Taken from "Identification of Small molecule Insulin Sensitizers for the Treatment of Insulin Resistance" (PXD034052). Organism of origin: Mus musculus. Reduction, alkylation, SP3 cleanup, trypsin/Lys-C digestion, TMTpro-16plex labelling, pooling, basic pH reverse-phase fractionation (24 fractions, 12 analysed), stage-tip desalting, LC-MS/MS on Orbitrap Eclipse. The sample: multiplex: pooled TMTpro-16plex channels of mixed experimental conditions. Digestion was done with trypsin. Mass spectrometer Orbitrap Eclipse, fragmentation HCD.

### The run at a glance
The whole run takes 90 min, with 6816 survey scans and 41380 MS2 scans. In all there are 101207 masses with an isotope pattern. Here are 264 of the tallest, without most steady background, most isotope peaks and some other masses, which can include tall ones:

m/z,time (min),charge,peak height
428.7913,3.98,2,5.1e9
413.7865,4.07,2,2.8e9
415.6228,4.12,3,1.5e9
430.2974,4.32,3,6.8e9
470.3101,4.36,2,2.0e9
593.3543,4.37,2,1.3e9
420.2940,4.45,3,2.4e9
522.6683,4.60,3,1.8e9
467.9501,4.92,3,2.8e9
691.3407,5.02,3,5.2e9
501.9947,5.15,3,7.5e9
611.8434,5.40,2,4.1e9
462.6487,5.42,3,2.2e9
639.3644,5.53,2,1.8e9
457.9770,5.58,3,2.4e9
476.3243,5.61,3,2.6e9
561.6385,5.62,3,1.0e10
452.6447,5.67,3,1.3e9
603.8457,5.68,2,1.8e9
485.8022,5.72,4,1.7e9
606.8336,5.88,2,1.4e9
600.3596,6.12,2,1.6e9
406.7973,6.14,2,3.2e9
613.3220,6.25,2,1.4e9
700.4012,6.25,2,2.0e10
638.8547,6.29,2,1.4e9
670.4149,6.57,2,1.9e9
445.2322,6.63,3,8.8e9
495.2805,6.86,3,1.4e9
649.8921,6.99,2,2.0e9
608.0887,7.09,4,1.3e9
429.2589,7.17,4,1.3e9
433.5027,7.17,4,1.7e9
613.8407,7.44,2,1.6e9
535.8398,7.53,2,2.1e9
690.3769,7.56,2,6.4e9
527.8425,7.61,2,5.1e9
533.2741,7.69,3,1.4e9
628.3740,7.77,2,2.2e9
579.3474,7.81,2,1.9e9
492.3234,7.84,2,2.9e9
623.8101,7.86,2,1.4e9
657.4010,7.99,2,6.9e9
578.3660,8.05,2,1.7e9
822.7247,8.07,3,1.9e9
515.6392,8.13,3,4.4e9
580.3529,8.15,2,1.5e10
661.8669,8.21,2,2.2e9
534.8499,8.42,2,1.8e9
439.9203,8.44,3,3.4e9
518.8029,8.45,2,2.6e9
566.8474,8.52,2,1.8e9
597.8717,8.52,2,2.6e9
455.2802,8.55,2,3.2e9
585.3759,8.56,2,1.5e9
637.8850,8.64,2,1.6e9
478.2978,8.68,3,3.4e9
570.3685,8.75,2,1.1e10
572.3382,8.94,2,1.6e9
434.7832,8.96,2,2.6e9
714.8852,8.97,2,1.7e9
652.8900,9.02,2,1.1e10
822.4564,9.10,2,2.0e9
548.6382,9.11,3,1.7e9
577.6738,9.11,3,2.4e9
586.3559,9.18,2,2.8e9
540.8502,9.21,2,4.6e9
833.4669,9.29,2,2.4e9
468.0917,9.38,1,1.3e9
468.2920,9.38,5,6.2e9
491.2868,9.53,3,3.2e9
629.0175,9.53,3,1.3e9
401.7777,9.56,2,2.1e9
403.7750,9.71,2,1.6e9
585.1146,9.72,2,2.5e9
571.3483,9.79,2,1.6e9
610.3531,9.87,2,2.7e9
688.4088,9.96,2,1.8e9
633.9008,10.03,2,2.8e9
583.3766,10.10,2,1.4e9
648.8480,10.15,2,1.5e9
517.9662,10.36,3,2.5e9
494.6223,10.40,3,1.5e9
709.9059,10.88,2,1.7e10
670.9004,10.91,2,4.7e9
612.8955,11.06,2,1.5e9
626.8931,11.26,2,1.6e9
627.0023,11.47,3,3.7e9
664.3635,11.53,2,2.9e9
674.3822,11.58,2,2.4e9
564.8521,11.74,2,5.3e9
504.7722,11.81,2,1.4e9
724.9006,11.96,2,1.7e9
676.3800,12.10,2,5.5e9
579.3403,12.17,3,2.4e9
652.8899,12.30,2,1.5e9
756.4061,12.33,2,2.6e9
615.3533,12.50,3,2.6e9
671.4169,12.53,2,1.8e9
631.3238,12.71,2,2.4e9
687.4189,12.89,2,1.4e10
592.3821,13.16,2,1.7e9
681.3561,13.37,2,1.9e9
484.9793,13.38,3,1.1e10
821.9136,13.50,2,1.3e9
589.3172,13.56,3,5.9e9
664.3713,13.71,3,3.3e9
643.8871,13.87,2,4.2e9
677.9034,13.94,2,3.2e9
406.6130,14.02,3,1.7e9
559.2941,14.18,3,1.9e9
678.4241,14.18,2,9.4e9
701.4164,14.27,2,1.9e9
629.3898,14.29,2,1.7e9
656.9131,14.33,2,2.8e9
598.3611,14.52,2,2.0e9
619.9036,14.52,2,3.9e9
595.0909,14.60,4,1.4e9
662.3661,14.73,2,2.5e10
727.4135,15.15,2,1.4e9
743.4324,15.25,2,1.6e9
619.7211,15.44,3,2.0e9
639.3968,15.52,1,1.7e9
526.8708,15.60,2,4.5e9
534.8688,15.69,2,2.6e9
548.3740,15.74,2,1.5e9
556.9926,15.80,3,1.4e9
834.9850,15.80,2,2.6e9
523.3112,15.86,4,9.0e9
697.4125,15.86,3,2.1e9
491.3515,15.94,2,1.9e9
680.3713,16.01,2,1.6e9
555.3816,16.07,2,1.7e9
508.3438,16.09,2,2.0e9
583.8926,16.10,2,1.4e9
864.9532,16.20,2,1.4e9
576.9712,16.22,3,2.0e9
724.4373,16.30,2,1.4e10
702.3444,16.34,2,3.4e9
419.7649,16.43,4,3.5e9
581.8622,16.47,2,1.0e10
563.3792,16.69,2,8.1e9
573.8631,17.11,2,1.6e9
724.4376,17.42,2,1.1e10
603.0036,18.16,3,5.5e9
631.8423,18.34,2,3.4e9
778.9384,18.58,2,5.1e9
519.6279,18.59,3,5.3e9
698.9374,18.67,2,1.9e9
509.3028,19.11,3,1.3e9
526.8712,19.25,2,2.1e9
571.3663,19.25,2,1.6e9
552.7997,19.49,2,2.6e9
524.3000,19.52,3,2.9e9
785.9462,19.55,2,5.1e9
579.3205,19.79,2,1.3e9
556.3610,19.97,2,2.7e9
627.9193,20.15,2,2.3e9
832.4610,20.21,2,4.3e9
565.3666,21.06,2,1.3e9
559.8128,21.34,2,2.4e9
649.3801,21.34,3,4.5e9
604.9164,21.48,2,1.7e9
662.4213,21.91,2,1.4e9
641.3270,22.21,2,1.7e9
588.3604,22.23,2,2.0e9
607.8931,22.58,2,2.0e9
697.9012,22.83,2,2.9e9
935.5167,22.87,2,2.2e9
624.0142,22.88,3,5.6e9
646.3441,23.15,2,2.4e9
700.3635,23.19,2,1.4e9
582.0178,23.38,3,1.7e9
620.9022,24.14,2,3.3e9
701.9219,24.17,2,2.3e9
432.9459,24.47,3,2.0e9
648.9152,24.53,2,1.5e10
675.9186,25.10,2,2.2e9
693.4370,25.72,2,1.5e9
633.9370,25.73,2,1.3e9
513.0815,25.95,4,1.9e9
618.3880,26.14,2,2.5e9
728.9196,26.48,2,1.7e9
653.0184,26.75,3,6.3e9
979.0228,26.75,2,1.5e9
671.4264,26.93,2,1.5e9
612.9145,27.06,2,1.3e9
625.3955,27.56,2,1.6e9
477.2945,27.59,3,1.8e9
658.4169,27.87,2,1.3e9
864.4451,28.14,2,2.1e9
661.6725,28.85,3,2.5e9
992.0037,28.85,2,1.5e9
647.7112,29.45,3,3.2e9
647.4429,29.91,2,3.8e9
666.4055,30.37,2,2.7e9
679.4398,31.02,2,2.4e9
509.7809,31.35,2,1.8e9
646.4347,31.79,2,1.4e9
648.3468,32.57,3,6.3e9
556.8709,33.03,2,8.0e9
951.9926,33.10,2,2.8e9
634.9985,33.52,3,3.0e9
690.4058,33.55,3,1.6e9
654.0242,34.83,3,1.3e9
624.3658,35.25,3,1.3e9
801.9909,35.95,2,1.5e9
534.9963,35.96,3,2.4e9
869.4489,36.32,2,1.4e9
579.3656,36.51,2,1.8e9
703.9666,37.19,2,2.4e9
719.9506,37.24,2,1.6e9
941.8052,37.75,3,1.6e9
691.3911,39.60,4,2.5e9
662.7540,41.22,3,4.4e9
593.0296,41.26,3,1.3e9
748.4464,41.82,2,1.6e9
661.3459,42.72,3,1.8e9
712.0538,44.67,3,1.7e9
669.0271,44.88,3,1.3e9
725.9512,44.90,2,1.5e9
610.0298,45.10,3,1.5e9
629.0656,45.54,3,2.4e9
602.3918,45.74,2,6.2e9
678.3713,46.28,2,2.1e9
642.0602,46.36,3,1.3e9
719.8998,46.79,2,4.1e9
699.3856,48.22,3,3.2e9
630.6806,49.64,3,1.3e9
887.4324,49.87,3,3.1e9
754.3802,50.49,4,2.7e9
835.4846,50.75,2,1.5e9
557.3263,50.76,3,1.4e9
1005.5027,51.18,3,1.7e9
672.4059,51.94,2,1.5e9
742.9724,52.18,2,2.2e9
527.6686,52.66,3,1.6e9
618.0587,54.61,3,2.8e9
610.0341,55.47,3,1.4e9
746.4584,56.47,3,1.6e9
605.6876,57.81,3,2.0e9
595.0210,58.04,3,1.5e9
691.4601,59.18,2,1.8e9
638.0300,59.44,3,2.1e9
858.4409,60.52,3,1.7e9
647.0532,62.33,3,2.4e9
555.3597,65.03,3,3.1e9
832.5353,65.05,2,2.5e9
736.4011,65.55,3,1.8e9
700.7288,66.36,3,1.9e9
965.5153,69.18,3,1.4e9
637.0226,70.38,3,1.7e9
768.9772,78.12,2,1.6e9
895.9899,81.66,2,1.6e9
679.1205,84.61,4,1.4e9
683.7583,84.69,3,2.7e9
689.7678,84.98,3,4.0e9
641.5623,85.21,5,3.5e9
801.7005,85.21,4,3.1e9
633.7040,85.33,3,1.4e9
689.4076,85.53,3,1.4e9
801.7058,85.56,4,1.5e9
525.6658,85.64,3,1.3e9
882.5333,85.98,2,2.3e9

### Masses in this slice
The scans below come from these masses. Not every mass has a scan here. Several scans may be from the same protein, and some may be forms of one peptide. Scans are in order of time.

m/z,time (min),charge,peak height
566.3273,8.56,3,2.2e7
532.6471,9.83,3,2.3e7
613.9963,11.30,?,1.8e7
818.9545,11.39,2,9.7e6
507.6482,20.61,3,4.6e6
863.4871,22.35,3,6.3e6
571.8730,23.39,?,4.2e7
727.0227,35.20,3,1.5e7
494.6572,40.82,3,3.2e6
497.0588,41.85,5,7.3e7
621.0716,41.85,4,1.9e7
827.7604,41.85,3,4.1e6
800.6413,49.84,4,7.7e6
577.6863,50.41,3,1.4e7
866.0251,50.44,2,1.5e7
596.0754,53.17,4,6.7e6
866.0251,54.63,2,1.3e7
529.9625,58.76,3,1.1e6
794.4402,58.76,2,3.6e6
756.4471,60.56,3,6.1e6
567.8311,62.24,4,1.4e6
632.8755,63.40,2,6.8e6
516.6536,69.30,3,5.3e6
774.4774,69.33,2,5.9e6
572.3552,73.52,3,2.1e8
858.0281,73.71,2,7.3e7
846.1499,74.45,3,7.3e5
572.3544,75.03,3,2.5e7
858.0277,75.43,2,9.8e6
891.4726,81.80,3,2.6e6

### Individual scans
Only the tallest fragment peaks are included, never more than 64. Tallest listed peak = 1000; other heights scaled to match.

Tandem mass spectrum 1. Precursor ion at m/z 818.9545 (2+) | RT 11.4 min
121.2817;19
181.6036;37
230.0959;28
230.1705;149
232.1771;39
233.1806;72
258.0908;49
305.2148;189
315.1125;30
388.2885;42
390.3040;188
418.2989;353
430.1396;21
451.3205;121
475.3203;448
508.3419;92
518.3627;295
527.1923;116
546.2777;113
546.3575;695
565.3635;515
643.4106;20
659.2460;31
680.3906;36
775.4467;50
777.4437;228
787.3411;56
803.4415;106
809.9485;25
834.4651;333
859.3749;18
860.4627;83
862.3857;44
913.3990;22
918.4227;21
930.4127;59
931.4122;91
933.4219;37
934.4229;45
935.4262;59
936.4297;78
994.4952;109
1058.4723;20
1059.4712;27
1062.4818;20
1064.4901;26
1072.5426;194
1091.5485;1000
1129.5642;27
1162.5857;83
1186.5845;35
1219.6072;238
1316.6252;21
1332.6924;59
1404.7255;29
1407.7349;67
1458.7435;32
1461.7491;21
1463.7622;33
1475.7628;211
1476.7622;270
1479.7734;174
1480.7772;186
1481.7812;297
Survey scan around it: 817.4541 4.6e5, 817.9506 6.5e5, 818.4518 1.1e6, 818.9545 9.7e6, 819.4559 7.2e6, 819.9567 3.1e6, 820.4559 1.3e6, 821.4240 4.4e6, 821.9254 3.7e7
Candidate sequences:
- [TMTpro]-LGAPC[Carbamidomethyl]GPDGGK[TMTpro] [0.99]
Source protein: Transcription factor Sp6 (Sp6, Q9ESX2)
Peaks accounted for:
451.3205: y1
508.3419: y2
565.3635: y3
680.3906: y4
777.4437: y5
834.4651: y6
994.4952: y7
1091.5485: y8
546.2777: y8++
1162.5857: y9
1219.6072: y10
418.2989: b1
475.3203: b2
546.3575: b3
643.4106: b4
803.4415: b5
860.4627: b6
1072.5426: b8
1129.5642: b9
1186.5845: b10
390.3040: a1
518.3627: a3
775.4467: a5
809.9485: prec-H2O++
230.0959: int. PC[Carbamidomethyl]-CO
258.0908: int. PC[Carbamidomethyl]
315.1125: int. PC[Carbamidomethyl]G
430.1396: int. C[Carbamidomethyl]GPD
527.1923: int. PC[Carbamidomethyl]GPD
305.2148: tag ion

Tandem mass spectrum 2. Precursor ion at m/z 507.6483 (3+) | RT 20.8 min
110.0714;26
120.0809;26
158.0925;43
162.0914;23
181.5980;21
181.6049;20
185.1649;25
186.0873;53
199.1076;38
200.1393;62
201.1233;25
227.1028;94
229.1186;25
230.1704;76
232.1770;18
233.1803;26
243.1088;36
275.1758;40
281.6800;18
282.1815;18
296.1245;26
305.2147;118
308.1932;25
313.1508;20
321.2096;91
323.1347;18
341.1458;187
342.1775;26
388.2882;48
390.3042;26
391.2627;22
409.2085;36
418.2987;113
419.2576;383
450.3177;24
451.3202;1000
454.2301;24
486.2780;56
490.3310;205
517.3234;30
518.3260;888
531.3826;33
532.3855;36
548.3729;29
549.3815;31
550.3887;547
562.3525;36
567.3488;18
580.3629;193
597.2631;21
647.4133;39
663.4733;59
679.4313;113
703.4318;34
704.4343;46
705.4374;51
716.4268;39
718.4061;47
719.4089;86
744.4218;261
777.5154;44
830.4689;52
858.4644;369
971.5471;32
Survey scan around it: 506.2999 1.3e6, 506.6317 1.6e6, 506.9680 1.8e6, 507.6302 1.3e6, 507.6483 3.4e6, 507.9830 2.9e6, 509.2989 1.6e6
Candidate sequences:
- [TMTpro]-NVPENLVK[TMTpro] [0.99]
Source protein: Aminoacyl tRNA synthase complex-interacting multifunctional protein 2 (Aimp2, Q8R010)
Peaks accounted for:
451.3202: y1
550.3887: y2
663.4733: y3
777.5154: y4
419.2576: b1
518.3260: b2
744.4218: b4
858.4644: b5
971.5471: b6
391.2627: a1
490.3310: a2
716.4268: a4
830.4689: a5
199.1076: int. PE-CO
227.1028: int. PE
323.1347: int. PEN-H2O
341.1458: int. PEN
454.2301: int. PENL
305.2147: tag ion

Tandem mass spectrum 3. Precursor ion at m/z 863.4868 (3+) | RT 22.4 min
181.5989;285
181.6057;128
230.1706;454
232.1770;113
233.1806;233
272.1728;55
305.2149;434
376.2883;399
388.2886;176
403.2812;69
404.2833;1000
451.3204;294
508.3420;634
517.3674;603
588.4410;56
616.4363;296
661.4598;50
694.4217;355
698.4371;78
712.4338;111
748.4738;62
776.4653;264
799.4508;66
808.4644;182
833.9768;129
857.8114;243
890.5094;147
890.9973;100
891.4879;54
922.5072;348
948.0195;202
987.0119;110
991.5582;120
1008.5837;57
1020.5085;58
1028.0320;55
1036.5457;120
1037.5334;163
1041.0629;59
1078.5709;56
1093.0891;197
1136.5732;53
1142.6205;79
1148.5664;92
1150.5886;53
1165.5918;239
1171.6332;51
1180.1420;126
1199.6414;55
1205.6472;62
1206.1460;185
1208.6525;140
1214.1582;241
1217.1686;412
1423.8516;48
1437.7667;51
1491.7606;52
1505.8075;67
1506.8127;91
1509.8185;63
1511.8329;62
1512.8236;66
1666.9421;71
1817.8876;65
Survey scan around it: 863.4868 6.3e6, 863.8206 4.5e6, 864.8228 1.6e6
Candidate sequences:
- [TMTpro]-VIVC[Carbamidomethyl]NTK[TMTpro]QDNNWGK[TMTpro] [0.99]
Source protein: Galectin-3 (Lgals3, P16110)
Peaks accounted for:
451.3204: y1
508.3420: y2
694.4217: y3
808.4644: y4
922.5072: y5
1037.5334: y6
1165.5918: y7
799.4508: y8++
987.0119: y11++
1036.5457: y12++
1093.0891: y13++
404.2833: b1
517.3674: b2
616.4363: b3
776.4653: b4
890.5094: b5
991.5582: b6
1423.8516: b7
712.4338: b7++
1666.9421: b9
833.9768: b9++
890.9973: b10++
948.0195: b11++
1041.0629: b12++
1020.5085: y6-NH3
1148.5664: y7-NH3
1028.0320: y12-NH3++
376.2883: a1
588.4410: a3
748.4738: a4
857.8114: prec-NH3+++
305.2149: tag ion

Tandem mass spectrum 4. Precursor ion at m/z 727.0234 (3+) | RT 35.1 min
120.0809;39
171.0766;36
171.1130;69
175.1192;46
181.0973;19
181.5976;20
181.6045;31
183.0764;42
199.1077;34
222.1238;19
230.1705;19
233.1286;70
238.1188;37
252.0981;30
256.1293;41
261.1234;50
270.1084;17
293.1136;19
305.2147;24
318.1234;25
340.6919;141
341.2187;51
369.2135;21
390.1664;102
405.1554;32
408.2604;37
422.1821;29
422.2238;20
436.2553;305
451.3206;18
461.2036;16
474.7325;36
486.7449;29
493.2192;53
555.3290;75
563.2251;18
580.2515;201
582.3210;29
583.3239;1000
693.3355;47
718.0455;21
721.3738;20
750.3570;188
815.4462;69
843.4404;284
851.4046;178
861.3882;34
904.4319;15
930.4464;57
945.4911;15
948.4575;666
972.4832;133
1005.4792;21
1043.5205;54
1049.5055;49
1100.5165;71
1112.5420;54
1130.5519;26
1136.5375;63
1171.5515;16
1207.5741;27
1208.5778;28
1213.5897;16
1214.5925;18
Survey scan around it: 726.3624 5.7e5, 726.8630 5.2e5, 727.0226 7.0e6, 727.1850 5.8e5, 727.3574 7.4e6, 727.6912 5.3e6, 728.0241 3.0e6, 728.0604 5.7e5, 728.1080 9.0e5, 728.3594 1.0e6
Candidate sequences:
- [TMTpro]-MFPYEASTPTGISASC[Carbamidomethyl]R [0.99]
Source protein: Lamina-associated polypeptide 2, isoforms beta/delta/epsilon/gamma (Tmpo, Q61029)
Peaks accounted for:
175.1192: y1
422.1821: y3
493.2192: y4
580.2515: y5
693.3355: y6
750.3570: y7
851.4046: y8
948.4575: y9
474.7325: y9++
1049.5055: y10
1136.5375: y11
1207.5741: y12
436.2553: b1
583.3239: b2
843.4404: b4
972.4832: b5
1043.5205: b6
1130.5519: b7
318.1234: y2-NH3
405.1554: y3-NH3
563.2251: y5-NH3
930.4464: y9-H2O
1112.5420: b7-H2O
1213.5897: b8-H2O
408.2604: a1
555.3290: a2
815.4462: a4
171.1130: int. GI
181.0973: int. TP-H2O
199.1077: int. TP
233.1286: int. PY-CO
238.1188: int. PTG-H2O
256.1293: int. PTG
261.1234: int. PY
293.1136: int. YE
369.2135: int. PTGI
390.1664: int. PYE
461.2036: int. PYEA
120.0809: imm F
305.2147: tag ion
1208.5778: y12 13C
1214.5925: b8-H2O 13C

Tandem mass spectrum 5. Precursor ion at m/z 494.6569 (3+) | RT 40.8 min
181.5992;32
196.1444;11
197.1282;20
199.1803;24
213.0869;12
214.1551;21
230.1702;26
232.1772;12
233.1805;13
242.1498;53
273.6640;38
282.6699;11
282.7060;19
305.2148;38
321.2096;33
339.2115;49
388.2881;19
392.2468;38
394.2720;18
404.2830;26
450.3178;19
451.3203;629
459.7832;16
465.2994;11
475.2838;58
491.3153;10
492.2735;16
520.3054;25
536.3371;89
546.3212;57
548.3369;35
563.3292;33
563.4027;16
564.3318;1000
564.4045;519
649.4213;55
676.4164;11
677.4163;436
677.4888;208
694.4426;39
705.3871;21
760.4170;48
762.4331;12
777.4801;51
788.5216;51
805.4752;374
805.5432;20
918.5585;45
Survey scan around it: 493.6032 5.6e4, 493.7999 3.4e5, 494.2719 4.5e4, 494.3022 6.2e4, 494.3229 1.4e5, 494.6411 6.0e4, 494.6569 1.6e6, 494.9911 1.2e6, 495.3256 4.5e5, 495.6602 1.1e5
Candidate sequences:
- [TMTpro]-STALQLLK[TMTpro] [0.99]
Source protein: Aminoacyl tRNA synthase complex-interacting multifunctional protein 2 (Aimp2, Q8R010)
Peaks accounted for:
451.3203: y1
564.4045: y2
282.7060: y2++
677.4888: y3
805.5432: y4
392.2468: b1
564.3318: b3
677.4163: b4
805.4752: b5
918.5585: b6
788.5216: y4-NH3
475.2838: b2-H2O
546.3212: b3-H2O
465.2994: a2
536.3371: a3
649.4213: a4
777.4801: a5
214.1551: int. LQ-CO
242.1498: int. LQ
305.2148: tag ion

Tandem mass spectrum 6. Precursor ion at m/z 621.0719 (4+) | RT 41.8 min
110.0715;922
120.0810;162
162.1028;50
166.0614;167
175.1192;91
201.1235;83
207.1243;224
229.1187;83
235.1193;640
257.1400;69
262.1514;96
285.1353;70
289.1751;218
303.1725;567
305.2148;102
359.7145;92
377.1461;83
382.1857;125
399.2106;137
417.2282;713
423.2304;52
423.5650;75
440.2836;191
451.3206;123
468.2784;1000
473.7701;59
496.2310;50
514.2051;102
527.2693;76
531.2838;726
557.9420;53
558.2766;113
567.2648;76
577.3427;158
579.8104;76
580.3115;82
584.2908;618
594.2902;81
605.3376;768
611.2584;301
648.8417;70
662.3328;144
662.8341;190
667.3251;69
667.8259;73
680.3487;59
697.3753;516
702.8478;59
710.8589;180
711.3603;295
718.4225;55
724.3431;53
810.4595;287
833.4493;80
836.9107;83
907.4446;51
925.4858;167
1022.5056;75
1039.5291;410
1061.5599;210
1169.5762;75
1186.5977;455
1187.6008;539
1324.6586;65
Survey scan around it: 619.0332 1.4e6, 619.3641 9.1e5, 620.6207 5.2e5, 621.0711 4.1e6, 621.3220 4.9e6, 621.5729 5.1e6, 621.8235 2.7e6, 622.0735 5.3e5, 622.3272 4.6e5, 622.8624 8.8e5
Candidate sequences:
- [TMTpro]-YHIDLDPHFNDILGQHSR [0.99]
Source protein: Casein kinase II subunit alpha' (Csnk2a2, O54833)
Peaks accounted for:
175.1192: y1
262.1514: y2
399.2106: y3
527.2693: y4
584.2908: y5
697.3753: y6
810.4595: y7
925.4858: y8
1039.5291: y9
1186.5977: y10
662.3328: y11++
710.8589: y12++
468.2784: b1
605.3376: b2
303.1725: b2++
718.4225: b3
359.7145: b3++
833.4493: b4
417.2282: b4++
473.7701: b5++
1061.5599: b6
531.2838: b6++
579.8104: b7++
557.9420: b11+++
382.1857: y3-NH3
567.2648: y5-NH3
680.3487: y6-NH3
1022.5056: y9-NH3
1169.5762: y10-NH3
440.2836: a1
577.3427: a2
201.1235: int. ID-CO
207.1243: int. PH-CO
229.1187: int. ID
235.1193: int. PH
257.1400: int. HF-CO
285.1353: int. HF
377.1461: int. FND
496.2310: int. PHFN
514.2051: int. HFND
611.2584: int. PHFND
724.3431: int. PHFNDI
110.0715: imm H
120.0810: imm F
305.2148: tag ion
580.3115: b7++ 13C
662.8341: y11++ 13C
711.3603: y12++ 13C
1187.6008: y10 13C

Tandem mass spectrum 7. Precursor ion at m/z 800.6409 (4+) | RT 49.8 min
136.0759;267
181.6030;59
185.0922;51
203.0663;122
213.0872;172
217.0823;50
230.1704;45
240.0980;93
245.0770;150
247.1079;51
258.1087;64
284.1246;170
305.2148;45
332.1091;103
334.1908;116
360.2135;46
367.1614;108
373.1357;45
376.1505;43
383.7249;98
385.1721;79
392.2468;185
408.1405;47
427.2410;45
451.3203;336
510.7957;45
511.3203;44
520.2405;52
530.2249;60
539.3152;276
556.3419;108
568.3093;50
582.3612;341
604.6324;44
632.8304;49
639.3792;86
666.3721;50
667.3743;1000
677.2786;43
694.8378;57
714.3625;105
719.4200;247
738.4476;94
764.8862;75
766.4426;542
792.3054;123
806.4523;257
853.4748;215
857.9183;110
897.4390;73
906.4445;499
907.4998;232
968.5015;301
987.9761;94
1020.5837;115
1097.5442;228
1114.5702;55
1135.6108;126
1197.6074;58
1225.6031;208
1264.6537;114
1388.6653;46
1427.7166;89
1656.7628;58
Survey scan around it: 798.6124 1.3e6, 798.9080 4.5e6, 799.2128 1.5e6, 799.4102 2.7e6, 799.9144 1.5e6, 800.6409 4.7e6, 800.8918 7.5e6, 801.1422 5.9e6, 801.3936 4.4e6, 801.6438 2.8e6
Candidate sequences:
- [TMTpro]-SFQVSDEQYPDATYEDLTSHMK[TMTpro] [0.99]
Source protein: Spp1 protein (Spp1, Q66JX3)
Peaks accounted for:
451.3203: y1
582.3612: y2
719.4200: y3
360.2135: y3++
806.4523: y4
907.4998: y5
1020.5837: y6
510.7957: y6++
1135.6108: y7
568.3093: y7++
1264.6537: y8
632.8304: y8++
1427.7166: y9
714.3625: y9++
764.8862: y10++
857.9183: y12++
906.4445: y13++
604.6324: y13+++
987.9761: y14++
392.2468: b1
539.3152: b2
667.3743: b3
766.4426: b4
853.4748: b5
968.5015: b6
1097.5442: b7
1225.6031: b8
1388.6653: b9
897.4390: y13-H2O++
511.3203: a2
639.3792: a3
738.4476: a4
1197.6074: a8
185.0922: int. PD-CO
203.0663: int. SD
213.0872: int. PD
217.0823: int. DE-CO
240.0980: int. EQ-H2O
245.0770: int. DE
258.1087: int. EQ
284.1246: int. PDA
332.1091: int. SDE
373.1357: int. DEQ
376.1505: int. YPD
385.1721: int. PDAT
408.1405: int. YED
677.2786: int. PDATYE
136.0759: imm Y
305.2148: tag ion

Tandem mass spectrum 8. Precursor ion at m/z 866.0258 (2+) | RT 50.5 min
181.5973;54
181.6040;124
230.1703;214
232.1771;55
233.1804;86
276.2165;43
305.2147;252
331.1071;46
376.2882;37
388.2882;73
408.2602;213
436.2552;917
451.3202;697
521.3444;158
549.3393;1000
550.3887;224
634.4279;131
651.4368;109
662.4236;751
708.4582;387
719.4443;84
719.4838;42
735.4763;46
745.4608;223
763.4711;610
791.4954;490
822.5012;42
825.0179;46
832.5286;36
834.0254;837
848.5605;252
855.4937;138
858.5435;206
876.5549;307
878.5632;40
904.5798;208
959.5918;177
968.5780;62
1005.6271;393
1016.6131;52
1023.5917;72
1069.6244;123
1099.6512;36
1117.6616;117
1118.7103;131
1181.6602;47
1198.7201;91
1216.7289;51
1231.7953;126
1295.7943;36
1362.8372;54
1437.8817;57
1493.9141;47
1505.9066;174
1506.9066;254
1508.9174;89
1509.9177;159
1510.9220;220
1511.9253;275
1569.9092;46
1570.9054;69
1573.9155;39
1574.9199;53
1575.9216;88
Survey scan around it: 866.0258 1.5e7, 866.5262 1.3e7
Candidate sequences:
- [TMTpro]-MLITIM[Oxidation]GTVK[TMTpro] [0.99]
Source protein: Galectin-3 (Lgals3, P16110)
Peaks accounted for:
451.3202: y1
550.3887: y2
651.4368: y3
708.4582: y4
855.4937: y5
968.5780: y6
1069.6244: y7
1295.7943: y9
436.2552: b1
549.3393: b2
662.4236: b3
763.4711: b4
876.5549: b5
1023.5917: b6
1181.6602: b8
791.4954: y5-CH4SO
904.5798: y6-CH4SO
1005.6271: y7-CH4SO
1118.7103: y8-CH4SO
1231.7953: y9-CH4SO
745.4608: b4-H2O
858.5435: b5-H2O
959.5918: b6-CH4SO
1016.6131: b7-CH4SO
1117.6616: b8-CH4SO
1216.7289: b9-CH4SO
408.2602: a1
521.3444: a2
634.4279: a3
735.4763: a4
848.5605: a5
834.0254: prec-CH4SO++
305.2147: tag ion

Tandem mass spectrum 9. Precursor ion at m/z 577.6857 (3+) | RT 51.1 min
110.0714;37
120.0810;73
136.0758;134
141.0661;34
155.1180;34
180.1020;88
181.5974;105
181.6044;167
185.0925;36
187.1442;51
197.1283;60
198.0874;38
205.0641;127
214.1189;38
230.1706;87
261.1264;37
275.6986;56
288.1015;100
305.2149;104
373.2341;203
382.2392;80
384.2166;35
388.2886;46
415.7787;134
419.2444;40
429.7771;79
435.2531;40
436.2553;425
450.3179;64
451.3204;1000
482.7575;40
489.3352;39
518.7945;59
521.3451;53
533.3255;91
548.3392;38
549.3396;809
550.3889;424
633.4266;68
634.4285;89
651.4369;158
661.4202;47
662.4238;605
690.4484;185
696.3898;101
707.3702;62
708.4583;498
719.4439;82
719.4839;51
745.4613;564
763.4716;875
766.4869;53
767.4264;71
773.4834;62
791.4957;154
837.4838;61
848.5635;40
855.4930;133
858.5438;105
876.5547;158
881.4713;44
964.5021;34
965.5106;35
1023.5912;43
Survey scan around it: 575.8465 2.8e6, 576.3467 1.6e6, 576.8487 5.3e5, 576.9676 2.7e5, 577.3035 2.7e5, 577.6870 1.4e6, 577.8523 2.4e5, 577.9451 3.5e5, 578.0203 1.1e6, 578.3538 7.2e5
Same neutral mass as scan 8, at another charge. Recurring here: that scan's b4, b5, b6, y1, y2, y3, y4 and y5.
Candidate sequences:
- [TMTpro]-MLITIM[Oxidation]GTVK[TMTpro] [0.99]
Source protein: Galectin-3 (Lgals3, P16110)
Peaks accounted for:
451.3204: y1
550.3889: y2
275.6986: y2++
651.4369: y3
708.4583: y4
855.4930: y5
436.2553: b1
549.3396: b2
662.4238: b3
763.4716: b4
876.5547: b5
1023.5912: b6
633.4266: y3-H2O
690.4484: y4-H2O
791.4957: y5-CH4SO
837.4838: y5-H2O
419.2444: y5-H2O++
745.4613: b4-H2O
858.5438: b5-H2O
521.3451: a2
634.4285: a3
848.5635: a5
205.0641: int. M[Oxidation]G
261.1264: int. IM[Oxidation]
305.2149: tag ion

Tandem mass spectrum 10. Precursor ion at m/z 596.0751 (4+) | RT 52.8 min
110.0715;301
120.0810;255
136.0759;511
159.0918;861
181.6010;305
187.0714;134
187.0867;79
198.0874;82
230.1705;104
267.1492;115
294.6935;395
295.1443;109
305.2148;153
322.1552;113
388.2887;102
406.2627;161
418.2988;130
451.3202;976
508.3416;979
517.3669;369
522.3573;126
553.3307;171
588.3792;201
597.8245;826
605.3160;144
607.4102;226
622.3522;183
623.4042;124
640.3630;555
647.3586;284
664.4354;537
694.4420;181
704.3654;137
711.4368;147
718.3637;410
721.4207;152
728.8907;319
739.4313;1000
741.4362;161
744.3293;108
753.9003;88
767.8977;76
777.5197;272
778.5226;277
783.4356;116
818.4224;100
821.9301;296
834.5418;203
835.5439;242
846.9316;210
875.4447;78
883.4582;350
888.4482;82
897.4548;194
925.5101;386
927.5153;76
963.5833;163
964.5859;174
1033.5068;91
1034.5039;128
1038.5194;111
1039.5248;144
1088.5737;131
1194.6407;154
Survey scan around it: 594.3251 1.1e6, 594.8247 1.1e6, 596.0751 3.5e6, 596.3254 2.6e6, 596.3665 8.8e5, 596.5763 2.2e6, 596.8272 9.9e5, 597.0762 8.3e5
Candidate sequences: none found

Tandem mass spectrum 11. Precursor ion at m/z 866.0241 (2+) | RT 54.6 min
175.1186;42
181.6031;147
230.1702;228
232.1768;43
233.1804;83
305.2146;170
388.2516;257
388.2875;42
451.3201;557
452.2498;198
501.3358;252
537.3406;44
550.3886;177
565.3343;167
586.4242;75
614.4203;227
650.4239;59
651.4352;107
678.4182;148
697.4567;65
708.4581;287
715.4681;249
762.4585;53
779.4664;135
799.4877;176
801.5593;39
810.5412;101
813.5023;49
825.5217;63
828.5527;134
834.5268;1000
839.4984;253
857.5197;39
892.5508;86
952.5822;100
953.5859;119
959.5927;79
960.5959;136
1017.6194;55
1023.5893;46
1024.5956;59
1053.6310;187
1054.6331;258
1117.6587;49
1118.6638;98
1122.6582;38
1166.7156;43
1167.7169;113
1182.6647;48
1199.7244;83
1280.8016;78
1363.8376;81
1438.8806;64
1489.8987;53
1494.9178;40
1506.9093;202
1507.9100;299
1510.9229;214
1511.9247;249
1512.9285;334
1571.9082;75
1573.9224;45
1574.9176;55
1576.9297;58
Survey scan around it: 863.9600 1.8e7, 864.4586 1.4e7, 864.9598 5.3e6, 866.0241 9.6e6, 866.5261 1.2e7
The same neutral mass as scan 9, in a different charge state, but 4 min later. A modification may sit on another residue here, which would move the fragments between the two sites. Shared peaks include scan 9's b6, y1, y2, y3 and y4.
Candidate sequences:
- [TMTpro]-M[Oxidation]LITIMGTVK[TMTpro] [0.99]
Source protein: Galectin-3 (Lgals3, P16110)
Peaks accounted for:
451.3201: y1
550.3886: y2
651.4352: y3
708.4581: y4
839.4984: y5
952.5822: y6
1053.6310: y7
1166.7156: y8
452.2498: b1
565.3343: b2
678.4182: b3
779.4664: b4
892.5508: b5
1023.5893: b6
501.3358: b2-CH4SO
614.4203: b3-CH4SO
715.4681: b4-CH4SO
828.5527: b5-CH4SO
959.5927: b6-CH4SO
1117.6587: b8-CH4SO
537.3406: a2
650.4239: a3
305.2146: tag ion
953.5859: y6 13C
1024.5956: b6 13C

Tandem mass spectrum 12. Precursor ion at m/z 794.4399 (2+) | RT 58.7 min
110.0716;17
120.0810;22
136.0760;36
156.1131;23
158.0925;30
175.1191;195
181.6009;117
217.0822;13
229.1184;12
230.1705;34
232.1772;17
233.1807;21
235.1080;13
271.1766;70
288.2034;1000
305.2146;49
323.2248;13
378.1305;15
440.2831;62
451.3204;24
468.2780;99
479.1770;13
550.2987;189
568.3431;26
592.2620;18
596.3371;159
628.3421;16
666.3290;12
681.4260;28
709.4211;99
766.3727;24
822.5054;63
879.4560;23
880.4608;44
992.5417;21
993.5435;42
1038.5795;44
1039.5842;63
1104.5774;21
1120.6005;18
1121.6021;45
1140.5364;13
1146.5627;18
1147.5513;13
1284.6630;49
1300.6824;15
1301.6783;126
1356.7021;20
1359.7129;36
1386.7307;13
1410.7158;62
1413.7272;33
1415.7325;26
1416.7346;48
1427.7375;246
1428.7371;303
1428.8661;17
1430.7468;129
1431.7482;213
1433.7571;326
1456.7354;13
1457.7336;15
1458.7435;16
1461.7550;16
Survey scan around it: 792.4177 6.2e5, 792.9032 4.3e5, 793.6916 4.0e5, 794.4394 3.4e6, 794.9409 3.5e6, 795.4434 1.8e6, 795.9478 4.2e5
Candidate sequences:
- [TMTpro]-YQILTDFDIR [0.99]
Source protein: Casein kinase II subunit alpha' (Csnk2a2, O54833)
Peaks accounted for:
175.1191: y1
288.2034: y2
550.2987: y4
766.3727: y6
879.4560: y7
992.5417: y8
1120.6005: y9
468.2780: b1
596.3371: b2
709.4211: b3
822.5054: b4
1038.5795: b6
1300.6824: b8
158.0925: y1-NH3
271.1766: y2-NH3
440.2831: a1
568.3431: a2
681.4260: a3
217.0822: int. TD
229.1184: int. DI
378.1305: int. DFD
479.1770: int. TDFD
120.0810: imm F
136.0760: imm Y
305.2146: tag ion

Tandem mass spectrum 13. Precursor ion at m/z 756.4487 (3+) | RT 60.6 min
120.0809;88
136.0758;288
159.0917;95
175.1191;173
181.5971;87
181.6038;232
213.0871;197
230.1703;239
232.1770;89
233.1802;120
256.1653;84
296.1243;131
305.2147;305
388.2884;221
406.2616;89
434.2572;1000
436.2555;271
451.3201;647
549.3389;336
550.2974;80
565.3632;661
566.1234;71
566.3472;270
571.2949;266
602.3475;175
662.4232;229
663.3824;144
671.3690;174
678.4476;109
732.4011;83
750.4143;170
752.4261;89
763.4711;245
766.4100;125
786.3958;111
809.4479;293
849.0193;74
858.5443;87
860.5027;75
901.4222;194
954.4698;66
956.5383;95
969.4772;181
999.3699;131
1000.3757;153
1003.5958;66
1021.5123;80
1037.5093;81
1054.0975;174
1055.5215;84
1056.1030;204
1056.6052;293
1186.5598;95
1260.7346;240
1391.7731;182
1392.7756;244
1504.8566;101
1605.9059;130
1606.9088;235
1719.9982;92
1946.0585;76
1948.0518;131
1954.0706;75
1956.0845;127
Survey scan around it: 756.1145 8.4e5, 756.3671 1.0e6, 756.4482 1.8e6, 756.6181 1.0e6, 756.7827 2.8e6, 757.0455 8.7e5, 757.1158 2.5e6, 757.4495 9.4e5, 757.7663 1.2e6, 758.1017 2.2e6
Relative to scan 8, this peptide measures about 536.29 Da heavier. Shared peaks include scan 8's b1, b2, b3 and b4. Moved by the same mass: scan 8's y5 to 1391.7731 (y10 here), y6 to 1504.8566 (y11 here), y7 to 1605.9059 (y12 here).
Candidate sequences:
- [TMTpro]-MLITIMGTVK[TMTpro]PNANR [0.99]
Source protein: Galectin-3 (Lgals3, P16110)
Peaks accounted for:
175.1191: y1
571.2949: y5
1003.5958: y6
1260.7346: y9
1391.7731: y10
1504.8566: y11
1605.9059: y12
436.2555: b1
549.3389: b2
662.4232: b3
763.4711: b4
849.0193: b10++
858.5443: b5-H2O
305.2147: tag ion
1392.7756: y10 13C
1606.9088: y12 13C

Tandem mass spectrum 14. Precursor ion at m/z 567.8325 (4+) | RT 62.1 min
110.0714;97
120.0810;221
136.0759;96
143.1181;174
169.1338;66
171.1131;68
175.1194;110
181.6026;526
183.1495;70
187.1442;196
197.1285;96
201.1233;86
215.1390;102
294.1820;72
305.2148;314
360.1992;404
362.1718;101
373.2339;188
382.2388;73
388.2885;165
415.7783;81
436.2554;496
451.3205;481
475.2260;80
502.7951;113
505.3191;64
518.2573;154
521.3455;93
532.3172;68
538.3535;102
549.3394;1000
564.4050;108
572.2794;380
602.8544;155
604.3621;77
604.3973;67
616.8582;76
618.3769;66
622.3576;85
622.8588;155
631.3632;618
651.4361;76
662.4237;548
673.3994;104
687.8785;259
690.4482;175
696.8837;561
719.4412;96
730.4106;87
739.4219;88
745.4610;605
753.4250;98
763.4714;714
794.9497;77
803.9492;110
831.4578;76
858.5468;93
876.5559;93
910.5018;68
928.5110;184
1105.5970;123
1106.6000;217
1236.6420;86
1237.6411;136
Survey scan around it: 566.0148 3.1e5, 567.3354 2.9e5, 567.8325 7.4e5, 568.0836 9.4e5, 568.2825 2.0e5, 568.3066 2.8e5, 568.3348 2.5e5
Compared with scan 13, the neutral mass is about 0.98 Da heavier. The peaks in common include that scan's b1, b2, b3, b4 and y1. Moved by the same mass: that scan's y5 to 572.2794.
Candidate sequences:
- [TMTpro]-MLITIMGTVK[TMTpro]PN[Deamidated]ANR [0.98]
Source protein: Galectin-3 (Lgals3, P16110)
Peaks accounted for:
175.1194: y1
360.1992: y3
475.2260: y4
572.2794: y5
502.7951: y6++
602.8544: y8++
631.3632: y9++
696.8837: y10++
753.4250: y11++
803.9492: y12++
436.2554: b1
549.3394: b2
662.4237: b3
763.4714: b4
876.5559: b5
622.3576: y9-H2O++
687.8785: y10-H2O++
794.9497: y12-H2O++
745.4610: b4-H2O
858.5468: b5-H2O
521.3455: a2
187.1442: int. IT-CO
197.1285: int. IT-H2O
201.1233: int. TV
215.1390: int. IT
690.4482: int. GTVK[TMTpro]
305.2148: tag ion

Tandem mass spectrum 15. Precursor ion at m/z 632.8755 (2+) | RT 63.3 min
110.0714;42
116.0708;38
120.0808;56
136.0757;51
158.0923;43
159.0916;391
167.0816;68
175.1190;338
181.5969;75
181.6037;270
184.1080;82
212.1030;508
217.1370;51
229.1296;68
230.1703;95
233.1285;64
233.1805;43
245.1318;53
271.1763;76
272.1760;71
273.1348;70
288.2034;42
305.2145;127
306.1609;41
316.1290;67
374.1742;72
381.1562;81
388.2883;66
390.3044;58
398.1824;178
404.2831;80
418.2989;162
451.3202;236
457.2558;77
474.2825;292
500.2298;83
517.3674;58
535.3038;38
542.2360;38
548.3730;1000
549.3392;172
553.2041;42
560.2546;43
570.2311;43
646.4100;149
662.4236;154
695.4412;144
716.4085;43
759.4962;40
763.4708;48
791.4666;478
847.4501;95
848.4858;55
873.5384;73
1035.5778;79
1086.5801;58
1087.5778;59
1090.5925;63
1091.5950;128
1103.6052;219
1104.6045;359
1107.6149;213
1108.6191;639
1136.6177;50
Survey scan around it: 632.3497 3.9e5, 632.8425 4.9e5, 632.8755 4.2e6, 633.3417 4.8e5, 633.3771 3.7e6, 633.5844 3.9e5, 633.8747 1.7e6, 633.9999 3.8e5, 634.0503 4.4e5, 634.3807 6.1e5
Candidate sequences:
- [TMTpro]-LMLEWIR [0.95]
Source protein: Protein SAAL1 (Saal1, Q9D2C2)
Peaks accounted for:
175.1190: y1
288.2034: y2
474.2825: y3
716.4085: y5
847.4501: y6
418.2989: b1
549.3392: b2
662.4236: b3
791.4666: b4
158.0923: y1-NH3
271.1763: y2-NH3
457.2558: y3-NH3
390.3044: a1
763.4708: a4
374.1742: int. MLE
560.2546: int. MLEW
159.0916: imm W
305.2145: tag ion

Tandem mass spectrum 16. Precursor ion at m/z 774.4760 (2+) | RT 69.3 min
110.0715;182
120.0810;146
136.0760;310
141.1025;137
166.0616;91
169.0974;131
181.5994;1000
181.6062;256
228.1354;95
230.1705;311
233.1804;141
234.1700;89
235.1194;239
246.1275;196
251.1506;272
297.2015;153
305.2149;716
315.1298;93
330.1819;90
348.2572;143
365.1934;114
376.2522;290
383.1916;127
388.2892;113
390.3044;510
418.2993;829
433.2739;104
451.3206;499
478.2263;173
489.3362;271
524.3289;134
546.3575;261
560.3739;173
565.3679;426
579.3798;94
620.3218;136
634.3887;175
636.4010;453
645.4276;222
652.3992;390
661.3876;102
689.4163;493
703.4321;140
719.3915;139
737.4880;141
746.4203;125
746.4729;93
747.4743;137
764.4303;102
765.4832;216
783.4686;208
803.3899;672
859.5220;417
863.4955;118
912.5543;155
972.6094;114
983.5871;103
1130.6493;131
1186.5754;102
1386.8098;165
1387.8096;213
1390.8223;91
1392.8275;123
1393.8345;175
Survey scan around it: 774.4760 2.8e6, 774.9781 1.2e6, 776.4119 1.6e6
Candidate sequences:
- [TMTpro]-LFSLFGQK[TMTpro] [0.99]
Source protein: Aminoacyl tRNA synthase complex-interacting multifunctional protein 2 (Aimp2, Q8R010)
Peaks accounted for:
451.3206: y1
579.3798: y2
636.4010: y3
783.4686: y4
983.5871: y6
1130.6493: y7
418.2993: b1
565.3679: b2
652.3992: b3
765.4832: b4
912.5543: b5
634.3887: b3-H2O
747.4743: b4-H2O
390.3044: a1
737.4880: a4
120.0810: imm F
305.2149: tag ion

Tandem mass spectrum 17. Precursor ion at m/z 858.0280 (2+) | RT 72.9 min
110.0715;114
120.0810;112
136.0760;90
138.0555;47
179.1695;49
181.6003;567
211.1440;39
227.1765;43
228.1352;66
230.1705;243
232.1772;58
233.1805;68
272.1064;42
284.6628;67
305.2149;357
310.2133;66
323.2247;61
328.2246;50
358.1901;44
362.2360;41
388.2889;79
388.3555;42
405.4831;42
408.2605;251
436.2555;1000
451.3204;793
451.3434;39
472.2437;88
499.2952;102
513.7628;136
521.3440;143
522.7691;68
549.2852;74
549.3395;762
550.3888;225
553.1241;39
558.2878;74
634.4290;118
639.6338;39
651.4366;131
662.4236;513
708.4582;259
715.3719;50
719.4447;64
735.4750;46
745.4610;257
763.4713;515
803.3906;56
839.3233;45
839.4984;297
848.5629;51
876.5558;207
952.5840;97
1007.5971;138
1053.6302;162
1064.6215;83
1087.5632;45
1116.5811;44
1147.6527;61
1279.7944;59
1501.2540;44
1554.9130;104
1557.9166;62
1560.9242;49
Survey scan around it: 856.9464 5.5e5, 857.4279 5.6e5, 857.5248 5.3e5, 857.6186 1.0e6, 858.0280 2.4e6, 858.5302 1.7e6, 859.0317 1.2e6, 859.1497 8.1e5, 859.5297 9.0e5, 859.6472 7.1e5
Against scan 11, the neutral mass is about 15.99 Da lighter. Recurring here: that scan's y1, y2, y3, y4, y5, y6 and y7. Shifted by that mass: scan 11's b1 to 436.2555, b2 to 549.3395, b3 to 662.4236, b4 to 763.4713, b5 to 876.5558.
Candidate sequences:
- [TMTpro]-MLITIMGTVK[TMTpro] [0.99]
Source protein: Galectin-3 (Lgals3, P16110)
Peaks accounted for:
451.3204: y1
550.3888: y2
651.4366: y3
708.4582: y4
839.4984: y5
952.5840: y6
1053.6302: y7
1279.7944: y9
436.2555: b1
549.3395: b2
662.4236: b3
763.4713: b4
876.5558: b5
1007.5971: b6
1064.6215: b7
745.4610: b4-H2O
1147.6527: b8-H2O
408.2605: a1
521.3440: a2
634.4290: a3
735.4750: a4
848.5629: a5
227.1765: int. LI
310.2133: int. LIT-H2O
328.2246: int. LIT
305.2149: tag ion

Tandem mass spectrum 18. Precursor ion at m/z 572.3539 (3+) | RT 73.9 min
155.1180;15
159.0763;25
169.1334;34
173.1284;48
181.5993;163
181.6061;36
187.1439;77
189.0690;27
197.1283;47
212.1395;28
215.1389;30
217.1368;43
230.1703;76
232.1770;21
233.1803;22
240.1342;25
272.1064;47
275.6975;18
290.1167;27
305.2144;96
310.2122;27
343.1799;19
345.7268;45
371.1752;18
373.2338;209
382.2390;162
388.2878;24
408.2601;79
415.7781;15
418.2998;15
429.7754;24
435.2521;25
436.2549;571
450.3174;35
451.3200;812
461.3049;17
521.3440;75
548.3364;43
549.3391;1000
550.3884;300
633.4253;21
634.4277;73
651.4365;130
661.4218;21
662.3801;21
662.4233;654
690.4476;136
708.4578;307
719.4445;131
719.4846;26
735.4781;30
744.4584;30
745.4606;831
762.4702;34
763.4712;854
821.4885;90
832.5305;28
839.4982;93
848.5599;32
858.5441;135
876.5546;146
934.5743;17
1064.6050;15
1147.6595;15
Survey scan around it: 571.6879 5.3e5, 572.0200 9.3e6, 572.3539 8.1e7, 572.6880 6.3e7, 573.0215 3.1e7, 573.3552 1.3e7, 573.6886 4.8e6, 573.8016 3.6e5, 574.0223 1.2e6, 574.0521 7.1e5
The same neutral mass as scan 17, in a different charge state. Shared peaks include that scan's b3, b4, b5, y1, y2, y3, y4 and y5.
Candidate sequences:
- [TMTpro]-MLITIMGTVK[TMTpro] [0.99]
Source protein: Galectin-3 (Lgals3, P16110)
Peaks accounted for:
451.3200: y1
550.3884: y2
275.6975: y2++
651.4365: y3
708.4578: y4
839.4982: y5
436.2549: b1
549.3391: b2
662.4233: b3
763.4712: b4
876.5546: b5
633.4253: y3-H2O
690.4476: y4-H2O
345.7268: y4-H2O++
821.4885: y5-H2O
934.5743: y6-H2O
745.4606: b4-H2O
858.5441: b5-H2O
1147.6595: b8-H2O
408.2601: a1
521.3440: a2
634.4277: a3
735.4781: a4
848.5599: a5
159.0763: int. GT
187.1439: int. IT-CO
189.0690: int. MG
197.1283: int. IT-H2O
215.1389: int. IT
272.1064: int. MGT-H2O
290.1167: int. MGT
305.2144: tag ion

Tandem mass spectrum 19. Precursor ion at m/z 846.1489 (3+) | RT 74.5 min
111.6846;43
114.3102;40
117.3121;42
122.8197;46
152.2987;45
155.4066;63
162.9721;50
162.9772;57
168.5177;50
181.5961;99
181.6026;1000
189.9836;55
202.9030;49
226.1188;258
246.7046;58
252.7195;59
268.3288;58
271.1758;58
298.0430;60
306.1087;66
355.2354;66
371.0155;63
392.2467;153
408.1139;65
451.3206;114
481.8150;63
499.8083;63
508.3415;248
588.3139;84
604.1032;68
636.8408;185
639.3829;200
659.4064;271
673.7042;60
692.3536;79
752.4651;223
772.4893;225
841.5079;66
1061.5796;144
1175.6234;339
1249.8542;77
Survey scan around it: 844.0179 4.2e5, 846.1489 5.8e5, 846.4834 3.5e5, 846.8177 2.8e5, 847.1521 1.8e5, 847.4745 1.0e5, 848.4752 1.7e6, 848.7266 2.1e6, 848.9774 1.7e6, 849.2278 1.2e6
Candidate sequences:
- [TMTpro]-SPGLLSSDNPQLSALLMGK[TMTpro] [0.99]
Source protein: Lysine-specific demethylase 6A (Kdm6a, O70546)
Peaks accounted for:
451.3206: y1
508.3415: y2
639.3829: y3
752.4651: y4
392.2467: b1
659.4064: b4
772.4893: b5
1061.5796: b8
1175.6234: b9
841.5079: b6-H2O

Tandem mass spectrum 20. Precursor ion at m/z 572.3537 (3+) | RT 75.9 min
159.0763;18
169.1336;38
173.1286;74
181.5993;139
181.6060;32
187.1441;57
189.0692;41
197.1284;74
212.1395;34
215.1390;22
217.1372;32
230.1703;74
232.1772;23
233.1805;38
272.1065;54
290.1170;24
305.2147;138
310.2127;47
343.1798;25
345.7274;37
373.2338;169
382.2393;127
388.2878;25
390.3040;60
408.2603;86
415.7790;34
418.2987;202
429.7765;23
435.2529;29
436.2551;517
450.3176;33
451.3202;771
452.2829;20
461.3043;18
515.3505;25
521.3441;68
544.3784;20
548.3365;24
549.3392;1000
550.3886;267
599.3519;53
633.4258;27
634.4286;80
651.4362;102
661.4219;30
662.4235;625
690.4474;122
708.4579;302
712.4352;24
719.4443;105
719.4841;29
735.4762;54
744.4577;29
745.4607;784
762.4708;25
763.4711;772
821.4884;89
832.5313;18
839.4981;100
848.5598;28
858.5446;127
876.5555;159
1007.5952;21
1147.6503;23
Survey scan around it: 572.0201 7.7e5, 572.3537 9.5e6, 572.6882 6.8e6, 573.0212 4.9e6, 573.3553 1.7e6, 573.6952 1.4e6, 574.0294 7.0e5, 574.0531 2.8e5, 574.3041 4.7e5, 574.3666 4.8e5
Same precursor as scan 18, but 2 min later. Recurring here: that scan's b3, b4, b5, y1, y2, y3, y4 and y5.
Candidate sequences:
- [TMTpro]-MLITIMGTVK[TMTpro] [0.99]
Source protein: Galectin-3 (Lgals3, P16110)
Peaks accounted for:
451.3202: y1
550.3886: y2
651.4362: y3
708.4579: y4
839.4981: y5
436.2551: b1
549.3392: b2
662.4235: b3
763.4711: b4
876.5555: b5
1007.5952: b6
633.4258: y3-H2O
690.4474: y4-H2O
345.7274: y4-H2O++
821.4884: y5-H2O
745.4607: b4-H2O
858.5446: b5-H2O
1147.6503: b8-H2O
408.2603: a1
521.3441: a2
634.4286: a3
735.4762: a4
848.5598: a5
159.0763: int. GT
187.1441: int. IT-CO
189.0692: int. MG
197.1284: int. IT-H2O
215.1390: int. IT
272.1065: int. MGT-H2O
290.1170: int. MGT
305.2147: tag ion

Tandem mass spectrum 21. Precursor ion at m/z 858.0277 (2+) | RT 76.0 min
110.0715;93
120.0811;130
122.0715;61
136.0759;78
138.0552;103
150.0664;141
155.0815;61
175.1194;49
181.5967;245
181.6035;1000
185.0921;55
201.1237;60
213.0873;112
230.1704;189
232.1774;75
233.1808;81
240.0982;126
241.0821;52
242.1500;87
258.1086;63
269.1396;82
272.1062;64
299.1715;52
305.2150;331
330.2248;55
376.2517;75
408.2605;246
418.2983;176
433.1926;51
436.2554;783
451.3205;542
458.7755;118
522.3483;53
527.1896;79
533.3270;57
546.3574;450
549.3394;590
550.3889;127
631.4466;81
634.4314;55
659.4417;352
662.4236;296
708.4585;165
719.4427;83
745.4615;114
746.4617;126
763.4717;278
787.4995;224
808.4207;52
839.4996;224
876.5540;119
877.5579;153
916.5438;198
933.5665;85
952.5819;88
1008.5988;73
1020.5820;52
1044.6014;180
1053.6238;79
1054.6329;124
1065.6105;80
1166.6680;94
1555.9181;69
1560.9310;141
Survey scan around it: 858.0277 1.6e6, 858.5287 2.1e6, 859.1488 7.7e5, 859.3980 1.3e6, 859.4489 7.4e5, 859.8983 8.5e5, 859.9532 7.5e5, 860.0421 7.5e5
Same precursor as scan 17, but 3 min later. Recurring here: scan 17's b4, b5, y1, y2, y4, y5, y6 and y7.
Candidate sequences:
- [TMTpro]-MLITIMGTVK[TMTpro] [0.99]
Source protein: Galectin-3 (Lgals3, P16110)
Peaks accounted for:
451.3205: y1
550.3889: y2
708.4585: y4
839.4996: y5
952.5819: y6
1053.6238: y7
436.2554: b1
549.3394: b2
662.4236: b3
763.4717: b4
876.5540: b5
745.4615: b4-H2O
408.2605: a1
634.4314: a3
305.2150: tag ion

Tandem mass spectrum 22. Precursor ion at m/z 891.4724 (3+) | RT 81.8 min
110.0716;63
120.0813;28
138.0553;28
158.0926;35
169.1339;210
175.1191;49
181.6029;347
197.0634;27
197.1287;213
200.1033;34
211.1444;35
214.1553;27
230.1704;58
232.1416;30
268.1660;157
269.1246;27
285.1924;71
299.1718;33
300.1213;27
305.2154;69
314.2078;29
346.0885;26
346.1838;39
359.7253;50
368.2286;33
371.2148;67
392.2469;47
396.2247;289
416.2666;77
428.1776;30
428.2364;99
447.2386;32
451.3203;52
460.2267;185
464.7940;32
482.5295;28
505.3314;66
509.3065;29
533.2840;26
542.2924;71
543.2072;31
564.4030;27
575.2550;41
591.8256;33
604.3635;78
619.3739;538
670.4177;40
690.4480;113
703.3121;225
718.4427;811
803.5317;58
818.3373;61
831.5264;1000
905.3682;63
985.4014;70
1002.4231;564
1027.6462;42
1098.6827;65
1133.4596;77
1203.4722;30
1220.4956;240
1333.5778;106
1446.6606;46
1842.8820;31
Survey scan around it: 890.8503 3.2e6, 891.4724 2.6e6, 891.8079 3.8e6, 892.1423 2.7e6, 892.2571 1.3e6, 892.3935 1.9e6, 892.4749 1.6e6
Candidate sequences:
- [TMTpro]-SLNVIPVAQLLSMPSDQDNNGR [0.99]
Source protein: Spp1 protein (Spp1, Q66JX3)
Peaks accounted for:
175.1191: y1
232.1416: y2
346.1838: y3
460.2267: y4
575.2550: y5
703.3121: y6
818.3373: y7
905.3682: y8
1002.4231: y9
1133.4596: y10
1220.4956: y11
1333.5778: y12
1446.6606: y13
392.2469: b1
505.3314: b2
619.3739: b3
718.4427: b4
831.5264: b5
1027.6462: b7
1098.6827: b8
158.0926: y1-NH3
985.4014: y9-NH3
1203.4722: y11-NH3
690.4480: a4
803.5317: a5
169.1339: int. PV-CO
197.1287: int. PV
200.1033: int. AQ
211.1444: int. IP
268.1660: int. PVA
299.1718: int. VAQ
300.1213: int. PSD
314.2078: int. LLS
396.2247: int. PVAQ
428.1776: int. PSDQ
509.3065: int. PVAQL
543.2072: int. PSDQD
305.2154: tag ion

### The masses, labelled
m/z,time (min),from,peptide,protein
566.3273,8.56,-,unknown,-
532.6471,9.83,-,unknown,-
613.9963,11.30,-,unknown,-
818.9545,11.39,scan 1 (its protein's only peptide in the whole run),[TMTpro]-LGAPC[Carbamidomethyl]GPDGGK[TMTpro],Sp6 (rests on one peptide)
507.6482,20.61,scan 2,[TMTpro]-NVPENLVK[TMTpro],Aimp2
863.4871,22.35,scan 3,[TMTpro]-VIVC[Carbamidomethyl]NTK[TMTpro]QDNNWGK[TMTpro],Lgals3
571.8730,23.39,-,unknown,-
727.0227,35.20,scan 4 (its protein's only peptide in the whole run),[TMTpro]-MFPYEASTPTGISASC[Carbamidomethyl]R,Tmpo (rests on one peptide)
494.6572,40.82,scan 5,[TMTpro]-STALQLLK[TMTpro],Aimp2
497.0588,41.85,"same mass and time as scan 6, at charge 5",[TMTpro]-YHIDLDPHFNDILGQHSR,Csnk2a2
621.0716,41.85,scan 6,[TMTpro]-YHIDLDPHFNDILGQHSR,Csnk2a2
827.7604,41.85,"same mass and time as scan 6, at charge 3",[TMTpro]-YHIDLDPHFNDILGQHSR,Csnk2a2
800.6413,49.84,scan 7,[TMTpro]-SFQVSDEQYPDATYEDLTSHMK[TMTpro],Spp1
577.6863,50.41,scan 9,[TMTpro]-MLITIM[Oxidation]GTVK[TMTpro],Lgals3
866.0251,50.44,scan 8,[TMTpro]-MLITIM[Oxidation]GTVK[TMTpro],Lgals3
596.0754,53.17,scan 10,unknown,-
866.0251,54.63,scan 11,[TMTpro]-M[Oxidation]LITIMGTVK[TMTpro],Lgals3
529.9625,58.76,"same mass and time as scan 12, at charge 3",[TMTpro]-YQILTDFDIR,Csnk2a2
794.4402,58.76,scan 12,[TMTpro]-YQILTDFDIR,Csnk2a2
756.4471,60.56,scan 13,[TMTpro]-MLITIMGTVK[TMTpro]PNANR,Lgals3
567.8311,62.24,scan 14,[TMTpro]-MLITIMGTVK[TMTpro]PN[Deamidated]ANR,Lgals3
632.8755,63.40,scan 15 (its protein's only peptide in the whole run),[TMTpro]-LMLEWIR,Saal1 (rests on one peptide)
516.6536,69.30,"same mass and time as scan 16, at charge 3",[TMTpro]-LFSLFGQK[TMTpro],Aimp2
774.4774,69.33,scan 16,[TMTpro]-LFSLFGQK[TMTpro],Aimp2
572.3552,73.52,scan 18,[TMTpro]-MLITIMGTVK[TMTpro],Lgals3
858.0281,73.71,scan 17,[TMTpro]-MLITIMGTVK[TMTpro],Lgals3
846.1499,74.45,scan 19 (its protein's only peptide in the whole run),[TMTpro]-SPGLLSSDNPQLSALLMGK[TMTpro],Kdm6a (rests on one peptide)
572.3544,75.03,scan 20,[TMTpro]-MLITIMGTVK[TMTpro],Lgals3
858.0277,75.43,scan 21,[TMTpro]-MLITIMGTVK[TMTpro],Lgals3
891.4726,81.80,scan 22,[TMTpro]-SLNVIPVAQLLSMPSDQDNNGR,Spp1

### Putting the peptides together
- Scans 2, 5 and 16: 3 peptides of Aminoacyl tRNA synthase complex-interacting multifunctional protein 2 (Aimp2, Q8R010). These scans cover residues 160-167, 217-224 and 313-320 of its 320 residues.
- Scans 3, 8, 9, 11, 13, 14, 17, 18, 20 and 21: 3 peptides of Galectin-3 (Lgals3, P16110). These scans cover residues 144-158 and 184-197 of its 264 residues.
- Scans 6 and 12: 2 peptides of Casein kinase II subunit alpha' (Csnk2a2, O54833). These scans cover residues 126-135 and 262-279 of its 350 residues.
- Scans 7 and 22: 2 peptides of Spp1 protein (Spp1, Q66JX3). These scans cover residues 159-180 and 187-208 of its 295 residues.